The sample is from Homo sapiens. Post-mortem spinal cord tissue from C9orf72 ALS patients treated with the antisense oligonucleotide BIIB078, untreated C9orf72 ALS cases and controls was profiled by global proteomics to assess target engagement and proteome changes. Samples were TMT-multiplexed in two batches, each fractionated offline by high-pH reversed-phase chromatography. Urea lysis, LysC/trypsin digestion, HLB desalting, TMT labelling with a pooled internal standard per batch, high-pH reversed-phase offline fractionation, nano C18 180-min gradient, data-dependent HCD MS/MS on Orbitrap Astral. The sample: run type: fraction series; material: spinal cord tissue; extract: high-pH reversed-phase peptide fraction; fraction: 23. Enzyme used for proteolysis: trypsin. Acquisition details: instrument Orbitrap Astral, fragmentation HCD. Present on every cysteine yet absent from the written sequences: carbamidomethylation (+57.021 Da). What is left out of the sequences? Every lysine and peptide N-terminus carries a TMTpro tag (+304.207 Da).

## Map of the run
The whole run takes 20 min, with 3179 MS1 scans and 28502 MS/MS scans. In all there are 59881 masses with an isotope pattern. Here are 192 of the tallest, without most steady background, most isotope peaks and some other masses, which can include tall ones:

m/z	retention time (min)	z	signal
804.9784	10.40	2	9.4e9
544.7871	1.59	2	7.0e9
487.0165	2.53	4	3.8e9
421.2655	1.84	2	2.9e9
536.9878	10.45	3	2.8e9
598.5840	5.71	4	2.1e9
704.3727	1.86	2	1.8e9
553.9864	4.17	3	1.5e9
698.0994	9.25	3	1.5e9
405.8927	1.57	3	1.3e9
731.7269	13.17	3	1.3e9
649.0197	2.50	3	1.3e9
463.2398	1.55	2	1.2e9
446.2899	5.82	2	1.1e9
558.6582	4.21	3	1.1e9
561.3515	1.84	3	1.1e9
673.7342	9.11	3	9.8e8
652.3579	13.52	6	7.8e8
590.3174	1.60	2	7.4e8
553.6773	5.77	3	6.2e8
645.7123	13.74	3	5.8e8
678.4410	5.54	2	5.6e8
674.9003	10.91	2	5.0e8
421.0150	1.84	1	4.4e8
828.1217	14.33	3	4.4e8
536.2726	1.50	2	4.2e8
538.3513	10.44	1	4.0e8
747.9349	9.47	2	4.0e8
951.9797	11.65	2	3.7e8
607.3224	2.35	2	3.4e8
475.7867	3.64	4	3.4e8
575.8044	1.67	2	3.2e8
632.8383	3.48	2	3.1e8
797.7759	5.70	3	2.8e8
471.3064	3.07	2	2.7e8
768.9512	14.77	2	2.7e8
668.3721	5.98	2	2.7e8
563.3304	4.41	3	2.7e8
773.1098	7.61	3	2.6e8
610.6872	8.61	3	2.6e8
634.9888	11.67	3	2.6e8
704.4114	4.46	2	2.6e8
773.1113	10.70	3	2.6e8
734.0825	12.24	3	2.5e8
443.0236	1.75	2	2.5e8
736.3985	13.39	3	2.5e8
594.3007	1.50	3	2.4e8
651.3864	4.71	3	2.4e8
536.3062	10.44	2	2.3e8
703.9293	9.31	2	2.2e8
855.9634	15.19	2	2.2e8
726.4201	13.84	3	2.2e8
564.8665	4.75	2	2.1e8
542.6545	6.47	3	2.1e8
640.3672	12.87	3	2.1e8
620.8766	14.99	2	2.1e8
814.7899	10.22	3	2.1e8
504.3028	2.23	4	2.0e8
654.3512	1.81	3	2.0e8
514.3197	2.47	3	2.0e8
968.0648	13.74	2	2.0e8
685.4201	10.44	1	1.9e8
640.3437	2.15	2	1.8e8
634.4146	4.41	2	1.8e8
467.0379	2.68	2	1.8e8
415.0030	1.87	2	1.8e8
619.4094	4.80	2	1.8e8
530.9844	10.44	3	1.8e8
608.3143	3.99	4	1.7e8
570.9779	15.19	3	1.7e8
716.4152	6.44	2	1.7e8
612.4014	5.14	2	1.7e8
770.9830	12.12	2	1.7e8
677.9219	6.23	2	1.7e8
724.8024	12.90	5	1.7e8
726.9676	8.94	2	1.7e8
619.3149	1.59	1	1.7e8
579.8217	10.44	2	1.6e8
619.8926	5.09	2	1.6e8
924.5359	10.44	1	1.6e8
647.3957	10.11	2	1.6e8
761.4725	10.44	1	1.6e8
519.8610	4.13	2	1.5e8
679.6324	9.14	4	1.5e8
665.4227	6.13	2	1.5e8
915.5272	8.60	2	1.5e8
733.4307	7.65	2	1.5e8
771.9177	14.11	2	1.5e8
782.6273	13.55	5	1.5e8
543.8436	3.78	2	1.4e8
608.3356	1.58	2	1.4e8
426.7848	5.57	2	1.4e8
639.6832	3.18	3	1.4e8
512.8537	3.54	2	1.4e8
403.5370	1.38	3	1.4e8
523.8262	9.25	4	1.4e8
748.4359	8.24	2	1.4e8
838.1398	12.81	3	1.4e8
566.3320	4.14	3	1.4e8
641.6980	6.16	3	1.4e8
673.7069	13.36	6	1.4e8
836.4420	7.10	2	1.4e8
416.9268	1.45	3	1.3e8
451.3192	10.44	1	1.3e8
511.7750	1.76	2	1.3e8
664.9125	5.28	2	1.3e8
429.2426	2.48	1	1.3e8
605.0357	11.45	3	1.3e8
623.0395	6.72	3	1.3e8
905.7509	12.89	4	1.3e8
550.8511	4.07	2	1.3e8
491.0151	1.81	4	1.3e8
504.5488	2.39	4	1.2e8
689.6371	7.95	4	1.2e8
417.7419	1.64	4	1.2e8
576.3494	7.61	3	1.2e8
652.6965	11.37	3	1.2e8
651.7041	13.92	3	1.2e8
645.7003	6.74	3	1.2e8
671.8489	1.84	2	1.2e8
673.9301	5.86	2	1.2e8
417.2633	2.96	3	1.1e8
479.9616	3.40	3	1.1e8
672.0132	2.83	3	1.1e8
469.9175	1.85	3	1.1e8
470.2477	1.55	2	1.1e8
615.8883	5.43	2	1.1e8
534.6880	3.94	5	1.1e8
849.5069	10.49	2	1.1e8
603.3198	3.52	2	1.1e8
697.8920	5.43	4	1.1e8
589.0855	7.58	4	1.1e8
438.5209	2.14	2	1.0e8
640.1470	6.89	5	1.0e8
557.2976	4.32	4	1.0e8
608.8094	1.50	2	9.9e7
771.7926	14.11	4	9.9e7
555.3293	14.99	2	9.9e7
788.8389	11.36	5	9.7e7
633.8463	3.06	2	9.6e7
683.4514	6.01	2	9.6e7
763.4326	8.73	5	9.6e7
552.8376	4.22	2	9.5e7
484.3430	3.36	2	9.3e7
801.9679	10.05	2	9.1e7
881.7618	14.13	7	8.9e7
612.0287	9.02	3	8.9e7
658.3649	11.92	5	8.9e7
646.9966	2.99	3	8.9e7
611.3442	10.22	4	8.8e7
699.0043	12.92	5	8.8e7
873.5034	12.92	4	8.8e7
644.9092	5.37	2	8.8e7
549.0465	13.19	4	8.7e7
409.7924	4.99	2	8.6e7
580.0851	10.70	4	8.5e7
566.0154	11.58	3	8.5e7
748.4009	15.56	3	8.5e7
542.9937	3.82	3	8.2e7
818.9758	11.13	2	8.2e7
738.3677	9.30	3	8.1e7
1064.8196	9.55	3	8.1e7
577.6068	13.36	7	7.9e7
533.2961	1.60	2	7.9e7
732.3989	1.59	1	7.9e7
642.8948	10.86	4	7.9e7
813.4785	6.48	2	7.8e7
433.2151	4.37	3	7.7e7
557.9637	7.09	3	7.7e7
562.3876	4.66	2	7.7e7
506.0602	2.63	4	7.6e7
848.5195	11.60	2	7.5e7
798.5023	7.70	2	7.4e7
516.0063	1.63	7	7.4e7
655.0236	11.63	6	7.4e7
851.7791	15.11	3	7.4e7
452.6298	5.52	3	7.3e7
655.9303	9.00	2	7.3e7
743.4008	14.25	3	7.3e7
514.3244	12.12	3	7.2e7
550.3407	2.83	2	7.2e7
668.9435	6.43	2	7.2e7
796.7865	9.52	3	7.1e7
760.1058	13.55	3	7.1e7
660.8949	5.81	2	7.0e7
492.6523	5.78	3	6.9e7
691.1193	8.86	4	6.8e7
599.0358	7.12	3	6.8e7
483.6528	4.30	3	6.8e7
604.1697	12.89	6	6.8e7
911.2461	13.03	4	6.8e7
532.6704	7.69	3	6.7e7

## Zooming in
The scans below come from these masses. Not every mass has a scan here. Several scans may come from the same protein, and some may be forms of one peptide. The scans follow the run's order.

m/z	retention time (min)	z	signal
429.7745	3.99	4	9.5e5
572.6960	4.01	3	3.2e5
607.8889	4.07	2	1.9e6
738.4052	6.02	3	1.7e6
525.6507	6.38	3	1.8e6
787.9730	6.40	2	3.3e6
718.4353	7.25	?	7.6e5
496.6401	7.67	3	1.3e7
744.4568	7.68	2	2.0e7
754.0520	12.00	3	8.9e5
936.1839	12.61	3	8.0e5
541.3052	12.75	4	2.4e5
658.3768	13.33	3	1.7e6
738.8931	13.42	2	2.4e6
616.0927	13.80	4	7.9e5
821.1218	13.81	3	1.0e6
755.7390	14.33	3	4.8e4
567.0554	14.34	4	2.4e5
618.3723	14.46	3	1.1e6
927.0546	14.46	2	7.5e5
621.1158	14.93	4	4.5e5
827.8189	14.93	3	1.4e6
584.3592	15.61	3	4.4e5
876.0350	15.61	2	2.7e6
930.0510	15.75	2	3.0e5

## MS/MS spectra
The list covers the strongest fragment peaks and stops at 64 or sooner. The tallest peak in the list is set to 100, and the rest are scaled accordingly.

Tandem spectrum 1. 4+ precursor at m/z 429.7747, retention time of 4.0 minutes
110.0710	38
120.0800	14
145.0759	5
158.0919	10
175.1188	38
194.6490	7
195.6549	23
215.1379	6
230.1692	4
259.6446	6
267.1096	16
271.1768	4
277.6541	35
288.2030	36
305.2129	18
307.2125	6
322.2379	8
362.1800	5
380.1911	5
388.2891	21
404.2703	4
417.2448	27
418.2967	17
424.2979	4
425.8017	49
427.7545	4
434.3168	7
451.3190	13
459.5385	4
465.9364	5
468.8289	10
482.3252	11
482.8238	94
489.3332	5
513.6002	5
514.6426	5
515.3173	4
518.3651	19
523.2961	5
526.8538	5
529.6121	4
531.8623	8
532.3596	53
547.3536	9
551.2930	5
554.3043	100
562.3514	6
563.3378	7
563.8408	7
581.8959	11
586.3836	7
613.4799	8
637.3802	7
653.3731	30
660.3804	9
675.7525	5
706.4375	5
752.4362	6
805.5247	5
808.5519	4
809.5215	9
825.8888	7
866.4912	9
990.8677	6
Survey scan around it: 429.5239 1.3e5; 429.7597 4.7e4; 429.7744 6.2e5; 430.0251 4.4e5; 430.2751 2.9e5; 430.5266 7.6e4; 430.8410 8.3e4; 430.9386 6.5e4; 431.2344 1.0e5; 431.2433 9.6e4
Ion assignments: y1 175.1188; y2 288.2030; y3 417.2448; y4 554.3043; y4++ 277.6541; y5 653.3731; y6 752.4362; y7 866.4912; b1 418.2967; b2++ 425.8017; b3++ 482.8238; b4++ 532.3596; b5++ 581.8959; y1-NH3 158.0919; y2-NH3 271.1768; b7-NH3++ 706.4375; int HE 267.1096; int HEL-H2O 362.1800; int HEL 380.1911; int KN 547.3536; immonium H 110.0710; whole tag 305.2129
First choice: IKNVVHELR
Assignment confidence: 99%

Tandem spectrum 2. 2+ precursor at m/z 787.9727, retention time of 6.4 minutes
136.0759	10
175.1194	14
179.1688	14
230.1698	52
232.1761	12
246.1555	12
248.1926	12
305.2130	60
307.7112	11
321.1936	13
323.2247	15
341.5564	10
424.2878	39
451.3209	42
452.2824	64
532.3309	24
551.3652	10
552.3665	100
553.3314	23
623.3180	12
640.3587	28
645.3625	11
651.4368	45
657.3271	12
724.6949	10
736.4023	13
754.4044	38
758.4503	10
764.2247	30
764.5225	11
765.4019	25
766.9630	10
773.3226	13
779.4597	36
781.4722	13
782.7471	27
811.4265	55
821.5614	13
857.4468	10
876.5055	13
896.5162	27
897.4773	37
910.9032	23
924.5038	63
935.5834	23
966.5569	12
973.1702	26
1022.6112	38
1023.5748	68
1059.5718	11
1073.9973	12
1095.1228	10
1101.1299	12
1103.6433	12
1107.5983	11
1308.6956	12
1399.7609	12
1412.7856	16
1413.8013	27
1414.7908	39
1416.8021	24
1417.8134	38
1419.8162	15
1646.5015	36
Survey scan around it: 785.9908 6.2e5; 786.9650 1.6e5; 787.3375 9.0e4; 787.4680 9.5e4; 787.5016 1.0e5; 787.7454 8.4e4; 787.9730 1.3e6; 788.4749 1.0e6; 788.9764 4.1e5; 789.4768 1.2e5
Ion assignments: y1 451.3209; y2 552.3665; y3 651.4368; y4 764.5225; y6 935.5834; y7 1022.6112; b1 452.2824; b2 553.3314; b3 640.3587; b4 754.4044; b5 811.4265; b6 924.5038; b7 1023.5748; b4-H2O 736.4023; b8-NH3 1107.5983; a1 424.2878; a6 896.5162; precursor-NH3++ 779.4597; whole tag 305.2130
First choice: FTSNGLVTK
Assignment confidence: 99%

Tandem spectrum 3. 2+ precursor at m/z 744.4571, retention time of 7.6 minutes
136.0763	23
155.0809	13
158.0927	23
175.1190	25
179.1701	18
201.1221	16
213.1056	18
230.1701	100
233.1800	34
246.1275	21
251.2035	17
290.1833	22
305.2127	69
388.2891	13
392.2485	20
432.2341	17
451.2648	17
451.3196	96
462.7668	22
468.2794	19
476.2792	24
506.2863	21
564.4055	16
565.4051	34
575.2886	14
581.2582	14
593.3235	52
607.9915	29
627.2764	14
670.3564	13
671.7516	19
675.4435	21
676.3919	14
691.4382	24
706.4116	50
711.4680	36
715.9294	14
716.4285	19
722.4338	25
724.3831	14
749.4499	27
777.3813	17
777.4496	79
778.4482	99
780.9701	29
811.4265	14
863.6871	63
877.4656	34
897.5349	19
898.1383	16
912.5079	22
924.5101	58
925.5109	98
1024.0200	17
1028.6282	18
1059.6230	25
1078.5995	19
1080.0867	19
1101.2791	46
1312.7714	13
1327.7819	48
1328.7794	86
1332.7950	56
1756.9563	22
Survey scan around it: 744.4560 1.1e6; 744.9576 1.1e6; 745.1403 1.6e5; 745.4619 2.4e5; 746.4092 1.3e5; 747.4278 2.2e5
Ion assignments: y1 451.3196; y2 564.4055; y3 711.4680; b1 392.2485; b2 506.2863; b3 593.3235; b4 706.4116; b5 777.4496; b6 924.5101; a5 749.4499; whole tag 305.2127
First choice: SNSLAFIK
Assignment confidence: 99%

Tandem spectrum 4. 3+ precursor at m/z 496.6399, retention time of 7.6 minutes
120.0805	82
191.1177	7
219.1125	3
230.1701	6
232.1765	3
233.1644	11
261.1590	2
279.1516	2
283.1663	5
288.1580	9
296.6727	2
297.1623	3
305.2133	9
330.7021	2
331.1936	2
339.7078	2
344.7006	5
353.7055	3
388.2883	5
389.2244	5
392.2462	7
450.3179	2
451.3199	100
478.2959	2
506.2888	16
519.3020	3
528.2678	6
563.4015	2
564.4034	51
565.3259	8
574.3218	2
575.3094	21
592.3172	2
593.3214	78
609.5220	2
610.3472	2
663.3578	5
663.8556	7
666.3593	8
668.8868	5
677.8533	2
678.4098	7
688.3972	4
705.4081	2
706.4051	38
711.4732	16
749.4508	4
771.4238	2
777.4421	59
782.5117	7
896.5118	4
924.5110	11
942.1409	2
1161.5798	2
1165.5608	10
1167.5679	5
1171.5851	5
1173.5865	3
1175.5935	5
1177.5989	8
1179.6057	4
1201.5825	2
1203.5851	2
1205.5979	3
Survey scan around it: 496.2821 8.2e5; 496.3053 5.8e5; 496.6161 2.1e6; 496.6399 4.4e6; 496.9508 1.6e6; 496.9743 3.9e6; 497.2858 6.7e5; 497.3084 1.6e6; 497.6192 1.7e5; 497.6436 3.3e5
The same neutral mass as scan 3, in a different charge state and at about the same time. Recurring here: that scan's b2, b3, b4, b5, b6, y1, y2 and y3.
Ion assignments: y1 451.3199; y2 564.4034; y3 711.4732; y4 782.5117; b1 392.2462; b2 506.2888; b3 593.3214; b4 706.4051; b5 777.4421; b6 924.5110; b3-H2O 575.3094; b4-H2O 688.3972; a2 478.2959; a3 565.3259; a4 678.4098; a5 749.4508; a6 896.5118; int AF-CO 191.1177; int AF 219.1125; int FI-CO 233.1644; int FI 261.1590; immonium F 120.0805; whole tag 305.2133
First choice: SNSLAFIK
Assignment confidence: 99%

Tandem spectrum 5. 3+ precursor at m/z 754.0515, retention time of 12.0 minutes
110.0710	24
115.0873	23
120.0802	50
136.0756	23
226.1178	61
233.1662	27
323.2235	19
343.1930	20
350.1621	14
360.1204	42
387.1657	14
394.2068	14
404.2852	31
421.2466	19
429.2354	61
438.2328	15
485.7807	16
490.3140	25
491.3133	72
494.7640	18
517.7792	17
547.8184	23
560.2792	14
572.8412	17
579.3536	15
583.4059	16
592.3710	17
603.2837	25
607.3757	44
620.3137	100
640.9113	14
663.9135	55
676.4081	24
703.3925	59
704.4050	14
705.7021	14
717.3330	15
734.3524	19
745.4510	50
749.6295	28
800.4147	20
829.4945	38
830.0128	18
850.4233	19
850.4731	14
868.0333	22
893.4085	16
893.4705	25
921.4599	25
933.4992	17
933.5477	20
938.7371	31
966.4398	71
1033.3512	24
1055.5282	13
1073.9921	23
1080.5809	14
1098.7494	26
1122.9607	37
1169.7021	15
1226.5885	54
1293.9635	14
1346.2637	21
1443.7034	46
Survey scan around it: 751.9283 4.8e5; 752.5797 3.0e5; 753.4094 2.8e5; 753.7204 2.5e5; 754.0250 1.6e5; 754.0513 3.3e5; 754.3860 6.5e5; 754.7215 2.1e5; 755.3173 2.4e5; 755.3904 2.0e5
Ion assignments: y6 620.3137; y7 734.3524; y9 966.4398; y11 1226.5885; b1 404.2852; b2 491.3133; b4 703.3925; b5 850.4233; b6 921.4599; y6-NH3 603.2837; y7-NH3 717.3330; a6 893.4705; int PDM(ox) 360.1204; immonium F 120.0802; immonium Y 136.0756
First choice: VSPDM(ox)AIFITMNPGYAGR
Assignment confidence: 99%

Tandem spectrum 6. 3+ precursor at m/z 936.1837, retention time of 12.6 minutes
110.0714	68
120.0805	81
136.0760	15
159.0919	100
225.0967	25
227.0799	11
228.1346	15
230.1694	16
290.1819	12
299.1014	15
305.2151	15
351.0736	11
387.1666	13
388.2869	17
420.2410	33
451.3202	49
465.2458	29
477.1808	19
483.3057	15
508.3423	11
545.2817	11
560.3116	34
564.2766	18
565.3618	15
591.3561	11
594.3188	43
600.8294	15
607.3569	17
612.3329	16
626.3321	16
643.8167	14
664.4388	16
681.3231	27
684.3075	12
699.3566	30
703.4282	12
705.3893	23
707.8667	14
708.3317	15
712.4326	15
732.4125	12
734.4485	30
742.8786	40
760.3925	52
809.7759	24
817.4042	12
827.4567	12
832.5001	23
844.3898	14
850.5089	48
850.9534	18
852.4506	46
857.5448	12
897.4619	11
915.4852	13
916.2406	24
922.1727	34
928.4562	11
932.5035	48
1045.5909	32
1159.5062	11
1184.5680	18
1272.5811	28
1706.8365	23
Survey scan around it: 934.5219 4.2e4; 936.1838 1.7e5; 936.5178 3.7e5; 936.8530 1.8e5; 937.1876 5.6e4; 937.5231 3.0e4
Ion assignments: y1 451.3202; y2 565.3618; y3 664.4388; y4 850.5089; b6 932.5035; b7 1045.5909; b11++ 760.3925; b12++ 817.4042; y4-H2O 832.5001; b6-NH3 915.4852; b9-H2O++ 626.3321; b10-H2O++ 707.8667; immonium H 110.0714; immonium Y 136.0760; immonium W 159.0919; whole tag 305.2151
First choice: AVDDLNLHSYSNLPIWVNK
Assignment confidence: 90%

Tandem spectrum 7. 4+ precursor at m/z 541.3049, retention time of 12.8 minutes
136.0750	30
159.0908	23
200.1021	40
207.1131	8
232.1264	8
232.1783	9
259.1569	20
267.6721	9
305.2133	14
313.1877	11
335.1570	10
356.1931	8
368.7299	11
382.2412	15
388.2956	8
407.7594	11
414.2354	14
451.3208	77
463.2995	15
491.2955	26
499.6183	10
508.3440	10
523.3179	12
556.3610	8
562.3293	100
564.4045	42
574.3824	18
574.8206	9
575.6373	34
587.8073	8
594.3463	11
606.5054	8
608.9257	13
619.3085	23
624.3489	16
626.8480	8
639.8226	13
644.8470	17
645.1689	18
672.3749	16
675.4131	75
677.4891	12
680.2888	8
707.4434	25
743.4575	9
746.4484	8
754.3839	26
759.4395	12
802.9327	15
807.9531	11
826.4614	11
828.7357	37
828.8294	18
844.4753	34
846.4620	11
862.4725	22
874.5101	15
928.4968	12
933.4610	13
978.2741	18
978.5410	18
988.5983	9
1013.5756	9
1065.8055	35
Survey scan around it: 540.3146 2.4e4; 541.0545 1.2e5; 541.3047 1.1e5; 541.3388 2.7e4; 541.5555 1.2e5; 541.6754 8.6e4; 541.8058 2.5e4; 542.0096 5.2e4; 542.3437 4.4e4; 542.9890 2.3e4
Ion assignments: y1 451.3208; y2 564.4045; y4 826.4614; y7++ 587.8073; b1 491.2955; b2 562.3293; b3 675.4131; b4 746.4484; b5 874.5101; a1 463.2995; int IAQ 313.1877; int QLN 356.1931; immonium Y 136.0750; immonium W 159.0908; whole tag 305.2133
First choice: WAIAQLNYADM(ox)LK isolated at M+1
Assignment confidence: 99%

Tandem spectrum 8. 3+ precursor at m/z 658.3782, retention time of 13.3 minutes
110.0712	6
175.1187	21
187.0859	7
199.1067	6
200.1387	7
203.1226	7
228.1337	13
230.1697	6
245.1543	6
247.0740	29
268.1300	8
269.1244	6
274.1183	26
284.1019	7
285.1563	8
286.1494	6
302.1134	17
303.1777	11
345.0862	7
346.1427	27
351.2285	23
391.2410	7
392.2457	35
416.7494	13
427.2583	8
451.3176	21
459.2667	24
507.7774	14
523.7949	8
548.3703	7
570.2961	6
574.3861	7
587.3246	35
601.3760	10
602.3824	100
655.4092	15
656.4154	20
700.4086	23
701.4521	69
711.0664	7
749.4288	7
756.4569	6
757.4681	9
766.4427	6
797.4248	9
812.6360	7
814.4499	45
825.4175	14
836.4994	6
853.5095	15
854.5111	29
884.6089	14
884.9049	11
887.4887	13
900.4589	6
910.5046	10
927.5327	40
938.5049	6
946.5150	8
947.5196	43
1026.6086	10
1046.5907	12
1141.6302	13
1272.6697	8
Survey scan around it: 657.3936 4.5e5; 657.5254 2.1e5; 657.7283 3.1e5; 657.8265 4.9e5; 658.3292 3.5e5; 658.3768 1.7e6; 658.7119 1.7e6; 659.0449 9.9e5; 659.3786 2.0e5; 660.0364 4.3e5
Ion assignments: y1 175.1187; y2 303.1777; y4 459.2667; y5 587.3246; y6 700.4086; y7 814.4499; y8 927.5327; y9 1026.6086; y10 1141.6302; y11 1272.6697; b1 392.2457; b3 602.3824; b4 701.4521; b6 947.5196; b7 1046.5907; y2-NH3 286.1494; y5-NH3 570.2961; y7-NH3 797.4248; y8-NH3 910.5046; a3 574.3861; int LN-CO 200.1387; int LN 228.1337; int MD 247.0740; int QGV 285.1563; int VMD 346.1427
First choice: SPLVMDVLNIQGVQR
Assignment confidence: 99%

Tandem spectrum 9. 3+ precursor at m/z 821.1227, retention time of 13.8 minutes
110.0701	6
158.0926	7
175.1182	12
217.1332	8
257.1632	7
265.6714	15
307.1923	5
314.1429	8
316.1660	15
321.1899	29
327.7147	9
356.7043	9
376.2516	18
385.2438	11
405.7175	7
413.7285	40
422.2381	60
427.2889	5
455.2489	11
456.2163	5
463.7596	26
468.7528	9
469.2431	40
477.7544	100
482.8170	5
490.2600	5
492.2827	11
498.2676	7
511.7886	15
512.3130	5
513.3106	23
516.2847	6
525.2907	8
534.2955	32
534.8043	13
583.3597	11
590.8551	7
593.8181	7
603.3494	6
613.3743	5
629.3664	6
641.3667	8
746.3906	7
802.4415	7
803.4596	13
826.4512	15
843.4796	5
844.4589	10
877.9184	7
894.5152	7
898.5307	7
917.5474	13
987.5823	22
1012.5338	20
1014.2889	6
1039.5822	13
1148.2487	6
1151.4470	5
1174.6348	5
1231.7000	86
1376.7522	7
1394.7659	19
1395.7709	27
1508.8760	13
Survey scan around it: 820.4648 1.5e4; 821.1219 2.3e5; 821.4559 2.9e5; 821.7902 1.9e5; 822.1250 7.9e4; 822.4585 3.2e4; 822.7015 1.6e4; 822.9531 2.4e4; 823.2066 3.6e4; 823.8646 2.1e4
Ion assignments: y1 175.1182; y4 490.2600; y5 603.3494; y7 803.4596; y9 987.5823; y11 1231.7000; y12 1394.7659; b1 376.2516; b2 513.3106; b2++ 257.1632; b3 641.3667; b3++ 321.1899; b4++ 356.7043; b5 826.4512; b5++ 413.7285; b6++ 477.7544; b7++ 534.2955; y1-NH3 158.0926; y8-H2O 898.5307; y12-H2O 1376.7522; b6-H2O++ 468.7528; b6-NH3++ 469.2431; b7-H2O++ 525.2907; a3 613.3743; int QAN 314.1429; int PFA 316.1660; int AISL 385.2438; int ISLI 427.2889; int PFAIS 516.2847; int PFAISL 629.3664; immonium H 110.0701; y12 M+1 1395.7709
First choice: AHQANQLYPFAISLIESVR
Assignment confidence: 99%

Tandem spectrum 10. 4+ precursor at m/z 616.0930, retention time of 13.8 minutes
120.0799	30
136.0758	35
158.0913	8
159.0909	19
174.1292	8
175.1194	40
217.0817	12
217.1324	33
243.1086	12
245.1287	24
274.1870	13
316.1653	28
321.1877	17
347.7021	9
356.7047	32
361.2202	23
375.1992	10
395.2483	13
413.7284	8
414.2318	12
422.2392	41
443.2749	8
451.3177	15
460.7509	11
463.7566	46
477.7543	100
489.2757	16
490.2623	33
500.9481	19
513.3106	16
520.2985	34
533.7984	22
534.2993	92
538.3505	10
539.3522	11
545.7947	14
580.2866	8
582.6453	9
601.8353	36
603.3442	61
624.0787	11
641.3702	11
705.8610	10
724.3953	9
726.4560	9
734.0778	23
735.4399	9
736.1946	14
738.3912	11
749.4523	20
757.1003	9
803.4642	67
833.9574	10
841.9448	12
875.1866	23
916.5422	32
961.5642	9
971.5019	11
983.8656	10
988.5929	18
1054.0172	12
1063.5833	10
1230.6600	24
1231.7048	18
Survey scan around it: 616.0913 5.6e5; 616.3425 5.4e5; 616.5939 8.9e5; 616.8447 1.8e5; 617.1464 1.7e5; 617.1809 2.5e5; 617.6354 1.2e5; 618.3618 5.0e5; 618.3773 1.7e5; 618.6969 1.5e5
The same neutral mass as scan 9, in a different charge state and at about the same time. Shared peaks include scan 9's b5++, b6++, b7++, y1, y4, y5, y7 and y11.
Ion assignments: y1 175.1194; y2 274.1870; y3 361.2202; y4 490.2623; y5 603.3442; y7 803.4642; y8 916.5422; y11 1231.7048; b2 513.3106; b3 641.3702; b3++ 321.1877; b4++ 356.7047; b5++ 413.7284; b6++ 477.7543; b7++ 534.2993; b8 1230.6600; y1-NH3 158.0913; b4-H2O++ 347.7021; int ES 217.0817; int PF-CO 217.1324; int NQ 243.1086; int PF 245.1287; int PFA 316.1653; immonium F 120.0799; immonium Y 136.0758
First choice: AHQANQLYPFAISLIESVR
Assignment confidence: 99%

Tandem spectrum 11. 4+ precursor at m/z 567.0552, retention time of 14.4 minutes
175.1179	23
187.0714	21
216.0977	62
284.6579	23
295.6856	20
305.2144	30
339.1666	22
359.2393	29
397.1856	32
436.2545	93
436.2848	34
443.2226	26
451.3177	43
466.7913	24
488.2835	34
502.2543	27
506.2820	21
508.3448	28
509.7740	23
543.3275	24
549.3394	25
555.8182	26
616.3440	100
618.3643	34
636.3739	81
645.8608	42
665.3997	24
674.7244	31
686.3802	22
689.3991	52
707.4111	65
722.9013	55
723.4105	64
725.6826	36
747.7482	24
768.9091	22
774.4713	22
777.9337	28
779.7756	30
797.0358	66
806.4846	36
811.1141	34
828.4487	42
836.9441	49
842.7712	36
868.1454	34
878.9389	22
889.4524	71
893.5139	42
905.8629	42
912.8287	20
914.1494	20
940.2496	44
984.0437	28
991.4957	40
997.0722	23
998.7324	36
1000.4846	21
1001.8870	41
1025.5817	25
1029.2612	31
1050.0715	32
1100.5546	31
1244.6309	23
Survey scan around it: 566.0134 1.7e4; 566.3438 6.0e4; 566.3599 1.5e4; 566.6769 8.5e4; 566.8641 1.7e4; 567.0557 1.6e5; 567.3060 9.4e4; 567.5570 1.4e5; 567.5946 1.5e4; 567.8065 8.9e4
Ion assignments: y1 175.1179; y3 359.2393; y4 488.2835; y5 616.3440; y7 889.4524; y10 1244.6309; b1 436.2545; b2 549.3394; b3 636.3739; b4 707.4111; b5 806.4846; b6 893.5139; y8-NH3 1000.4846; b3-H2O 618.3643; b4-H2O 689.3991; int VSQQ 443.2226; whole tag 305.2144
First choice: MLSAVSQQVQCIQEALR
Assignment confidence: 99%

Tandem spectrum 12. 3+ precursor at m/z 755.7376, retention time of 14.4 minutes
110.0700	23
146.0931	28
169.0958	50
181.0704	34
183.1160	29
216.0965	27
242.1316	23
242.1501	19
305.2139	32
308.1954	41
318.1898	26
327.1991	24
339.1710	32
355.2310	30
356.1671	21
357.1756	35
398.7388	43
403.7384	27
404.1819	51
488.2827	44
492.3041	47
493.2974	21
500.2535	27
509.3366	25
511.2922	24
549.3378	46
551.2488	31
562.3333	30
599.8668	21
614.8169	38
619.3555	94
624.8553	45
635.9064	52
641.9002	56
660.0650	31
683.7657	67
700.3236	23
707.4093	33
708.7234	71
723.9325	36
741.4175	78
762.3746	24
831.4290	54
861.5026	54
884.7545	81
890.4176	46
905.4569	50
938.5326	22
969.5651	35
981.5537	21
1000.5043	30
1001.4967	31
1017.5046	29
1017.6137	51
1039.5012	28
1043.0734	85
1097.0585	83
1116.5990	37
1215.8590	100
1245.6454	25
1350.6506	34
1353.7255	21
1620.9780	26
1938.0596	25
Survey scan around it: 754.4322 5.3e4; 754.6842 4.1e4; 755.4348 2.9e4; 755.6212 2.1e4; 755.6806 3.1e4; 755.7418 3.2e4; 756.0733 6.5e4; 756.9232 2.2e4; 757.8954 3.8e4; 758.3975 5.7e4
Same neutral mass as scan 11, at another charge and at about the same time. The peaks in common include that scan's b2, b4 and y4.
Ion assignments: y4 488.2827; y8 1017.5046; b2 549.3378; b4 707.4093; y8-H2O++ 500.2535; whole tag 305.2139
First choice: MLSAVSQQVQCIQEALR
Assignment confidence: 90%

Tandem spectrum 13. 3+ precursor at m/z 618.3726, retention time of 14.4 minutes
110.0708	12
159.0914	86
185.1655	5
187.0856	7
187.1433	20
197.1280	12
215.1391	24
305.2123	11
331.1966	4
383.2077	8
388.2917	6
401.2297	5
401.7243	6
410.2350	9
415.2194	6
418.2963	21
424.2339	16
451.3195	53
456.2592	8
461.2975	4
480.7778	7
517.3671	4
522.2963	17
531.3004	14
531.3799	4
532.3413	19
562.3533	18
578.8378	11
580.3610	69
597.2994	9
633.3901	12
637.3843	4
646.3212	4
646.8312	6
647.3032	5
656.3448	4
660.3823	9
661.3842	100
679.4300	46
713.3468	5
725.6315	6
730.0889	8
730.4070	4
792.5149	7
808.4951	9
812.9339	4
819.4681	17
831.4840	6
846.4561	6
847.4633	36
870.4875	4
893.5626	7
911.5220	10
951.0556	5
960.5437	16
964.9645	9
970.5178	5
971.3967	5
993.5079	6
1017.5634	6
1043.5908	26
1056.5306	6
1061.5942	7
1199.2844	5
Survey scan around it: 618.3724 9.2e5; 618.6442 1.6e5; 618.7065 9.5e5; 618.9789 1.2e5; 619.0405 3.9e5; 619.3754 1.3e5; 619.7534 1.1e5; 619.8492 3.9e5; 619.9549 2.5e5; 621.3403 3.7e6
Ion assignments: y1 451.3195; y2 580.3610; y3 679.4300; y4 792.5149; y5 893.5626; b1 418.2963; b2 532.3413; b3 661.3842; b4 847.4633; b5 960.5437; b6 1061.5942; y2-H2O 562.3533; b6-H2O 1043.5908; a3 633.3901; a4 819.4681; int LT-CO 187.1433; int LT-H2O 197.1280; int LT 215.1391; immonium W 159.0914; whole tag 305.2123
First choice: INEWLTLVEK
Assignment confidence: 99%

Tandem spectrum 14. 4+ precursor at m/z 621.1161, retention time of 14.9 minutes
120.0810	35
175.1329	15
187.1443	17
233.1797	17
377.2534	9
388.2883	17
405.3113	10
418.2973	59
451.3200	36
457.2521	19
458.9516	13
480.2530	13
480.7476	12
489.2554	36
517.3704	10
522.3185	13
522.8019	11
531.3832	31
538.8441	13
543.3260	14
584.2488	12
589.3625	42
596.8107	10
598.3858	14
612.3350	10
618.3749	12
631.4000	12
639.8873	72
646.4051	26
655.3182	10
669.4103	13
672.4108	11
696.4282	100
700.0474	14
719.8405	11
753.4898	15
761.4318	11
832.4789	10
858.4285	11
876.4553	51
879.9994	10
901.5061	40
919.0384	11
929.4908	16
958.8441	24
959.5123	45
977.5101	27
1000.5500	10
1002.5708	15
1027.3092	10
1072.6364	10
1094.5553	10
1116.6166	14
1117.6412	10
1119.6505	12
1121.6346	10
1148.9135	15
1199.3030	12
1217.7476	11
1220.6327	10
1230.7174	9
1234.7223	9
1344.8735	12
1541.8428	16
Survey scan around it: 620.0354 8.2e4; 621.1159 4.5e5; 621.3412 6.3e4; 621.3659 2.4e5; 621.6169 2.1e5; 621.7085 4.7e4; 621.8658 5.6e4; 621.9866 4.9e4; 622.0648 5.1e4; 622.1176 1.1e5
Ion assignments: y6++ 538.8441; y7++ 589.3625; y8++ 639.8873; y9++ 696.4282; b1 418.2973; b2 531.3832; b3 646.4051; b4 761.4318; b5 876.4553; b6 977.5101; b6-H2O 959.5123
First choice: ILDDDTIITTLENLKR
Assignment confidence: 99%

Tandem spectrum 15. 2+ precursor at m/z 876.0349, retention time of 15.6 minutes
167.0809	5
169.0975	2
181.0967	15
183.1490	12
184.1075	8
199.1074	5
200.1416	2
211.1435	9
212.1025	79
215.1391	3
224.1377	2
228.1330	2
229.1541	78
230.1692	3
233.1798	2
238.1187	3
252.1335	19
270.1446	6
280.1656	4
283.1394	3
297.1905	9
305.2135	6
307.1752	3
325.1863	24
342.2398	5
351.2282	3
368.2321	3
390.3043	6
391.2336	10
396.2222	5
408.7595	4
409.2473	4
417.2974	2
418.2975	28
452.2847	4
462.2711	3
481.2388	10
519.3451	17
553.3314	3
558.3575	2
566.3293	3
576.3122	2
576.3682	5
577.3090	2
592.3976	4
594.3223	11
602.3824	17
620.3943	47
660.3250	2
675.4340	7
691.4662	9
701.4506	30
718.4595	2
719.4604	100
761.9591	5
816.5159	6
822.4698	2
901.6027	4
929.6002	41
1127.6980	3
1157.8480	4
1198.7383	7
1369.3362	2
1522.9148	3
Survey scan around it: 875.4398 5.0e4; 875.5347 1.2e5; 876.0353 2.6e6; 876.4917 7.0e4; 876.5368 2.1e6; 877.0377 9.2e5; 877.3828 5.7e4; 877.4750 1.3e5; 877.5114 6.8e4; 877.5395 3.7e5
Ion assignments: y2 229.1541; y3 342.2398; y5 553.3314; y8 822.4698; b1 418.2975; b2 519.3451; b3 620.3943; b4 719.4604; b5 816.5159; b6 929.6002; b8 1127.6980; b9 1198.7383; b12 1522.9148; y2-H2O 211.1435; b3-H2O 602.3824; b4-H2O 701.4506; a1 390.3043; a3 592.3976; a4 691.4662; a6 901.6027; int AP 169.0975; int PT-H2O 181.0967; int PN-CO 184.1075; int PT 199.1074; int PN 212.1025; int NI 228.1330; int PTA-H2O 252.1335; int PTA 270.1446; int APN 283.1394; int PNI 325.1863; int APNI 396.2222; int PLPT 409.2473; int PTAPN 481.2388; int PTAPNI 594.3223; whole tag 305.2135
First choice: ITTVPLPTAPNIPI
Assignment confidence: 99%

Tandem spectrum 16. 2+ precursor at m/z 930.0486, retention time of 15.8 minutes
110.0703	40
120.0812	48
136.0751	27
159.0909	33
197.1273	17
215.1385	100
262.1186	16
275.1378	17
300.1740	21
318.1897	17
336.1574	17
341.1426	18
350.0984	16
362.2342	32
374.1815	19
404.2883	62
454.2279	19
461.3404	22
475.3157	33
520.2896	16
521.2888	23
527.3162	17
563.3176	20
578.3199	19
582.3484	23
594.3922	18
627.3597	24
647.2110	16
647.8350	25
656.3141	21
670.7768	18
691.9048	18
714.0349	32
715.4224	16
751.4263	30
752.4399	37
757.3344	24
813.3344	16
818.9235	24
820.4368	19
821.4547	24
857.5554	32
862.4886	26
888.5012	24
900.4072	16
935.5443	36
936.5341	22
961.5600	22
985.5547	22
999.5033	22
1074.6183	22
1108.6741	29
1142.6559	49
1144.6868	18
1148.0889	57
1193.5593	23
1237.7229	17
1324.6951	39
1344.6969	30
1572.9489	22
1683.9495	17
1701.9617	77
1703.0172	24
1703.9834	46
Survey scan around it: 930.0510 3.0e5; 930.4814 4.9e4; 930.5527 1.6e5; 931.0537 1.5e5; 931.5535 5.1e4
Ion assignments: y2 215.1385; y10 1108.6741; y11 1237.7229; b1 362.2342; b2 475.3157; b4 751.4263; b6 935.5443; y2-H2O 197.1273; b7-NH3 1074.6183; a3 594.3922; immonium F 120.0812
First choice: GIFEALRPLETLPV
Assignment confidence: 35%

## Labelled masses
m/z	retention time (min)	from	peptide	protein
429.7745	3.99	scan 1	IKNVVHELR	DYNC1H1
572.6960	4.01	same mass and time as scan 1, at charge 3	IKNVVHELR	DYNC1H1
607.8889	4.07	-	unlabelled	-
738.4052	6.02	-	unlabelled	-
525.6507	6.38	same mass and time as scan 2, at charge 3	FTSNGLVTK	DYNC1H1
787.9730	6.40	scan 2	FTSNGLVTK	DYNC1H1
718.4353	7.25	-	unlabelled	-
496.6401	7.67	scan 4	SNSLAFIK	DYNC1H1
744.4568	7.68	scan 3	SNSLAFIK	DYNC1H1
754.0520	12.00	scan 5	VSPDM(ox)AIFITMNPGYAGR	DYNC1H1
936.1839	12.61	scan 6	AVDDLNLHSYSNLPIWVNK	DYNC1H1
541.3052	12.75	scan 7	WAIAQLNYADM(ox)LK isolated at M+1	DYNC1H1
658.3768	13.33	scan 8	SPLVMDVLNIQGVQR	DYNC1H1
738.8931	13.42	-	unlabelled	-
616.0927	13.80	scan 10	AHQANQLYPFAISLIESVR	DYNC1H1
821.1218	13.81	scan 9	AHQANQLYPFAISLIESVR	DYNC1H1
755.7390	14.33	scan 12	MLSAVSQQVQCIQEALR	DYNC1H1
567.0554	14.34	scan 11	MLSAVSQQVQCIQEALR	DYNC1H1
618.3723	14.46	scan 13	INEWLTLVEK	DYNC1H1
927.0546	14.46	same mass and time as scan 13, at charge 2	INEWLTLVEK	DYNC1H1
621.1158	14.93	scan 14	ILDDDTIITTLENLKR	DYNC1H1
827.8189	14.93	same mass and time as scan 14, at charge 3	ILDDDTIITTLENLKR	DYNC1H1
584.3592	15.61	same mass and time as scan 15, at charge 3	ITTVPLPTAPNIPI	DYNC1H1
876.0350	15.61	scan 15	ITTVPLPTAPNIPI	DYNC1H1
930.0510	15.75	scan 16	GIFEALRPLETLPV (only a guess)	DYNC1H1, if the peptide is right

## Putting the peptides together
- Scans 1, 2, 3, 4, 5, 6, 7, 8, 9, 10, 11, 12, 13, 14 and 15: 12 peptides of Cytoplasmic dynein 1 heavy chain 1 (DYNC1H1, Q14204). These scans cover residues 113-120, 768-786, 884-902, 955-963, 1585-1599, 1698-1707, 1967-1983, 2008-2025, 2427-2435, 2521-2534, 3395-3407 and 3760-3775 of its 4646 residues. Scan 16 may belong here too.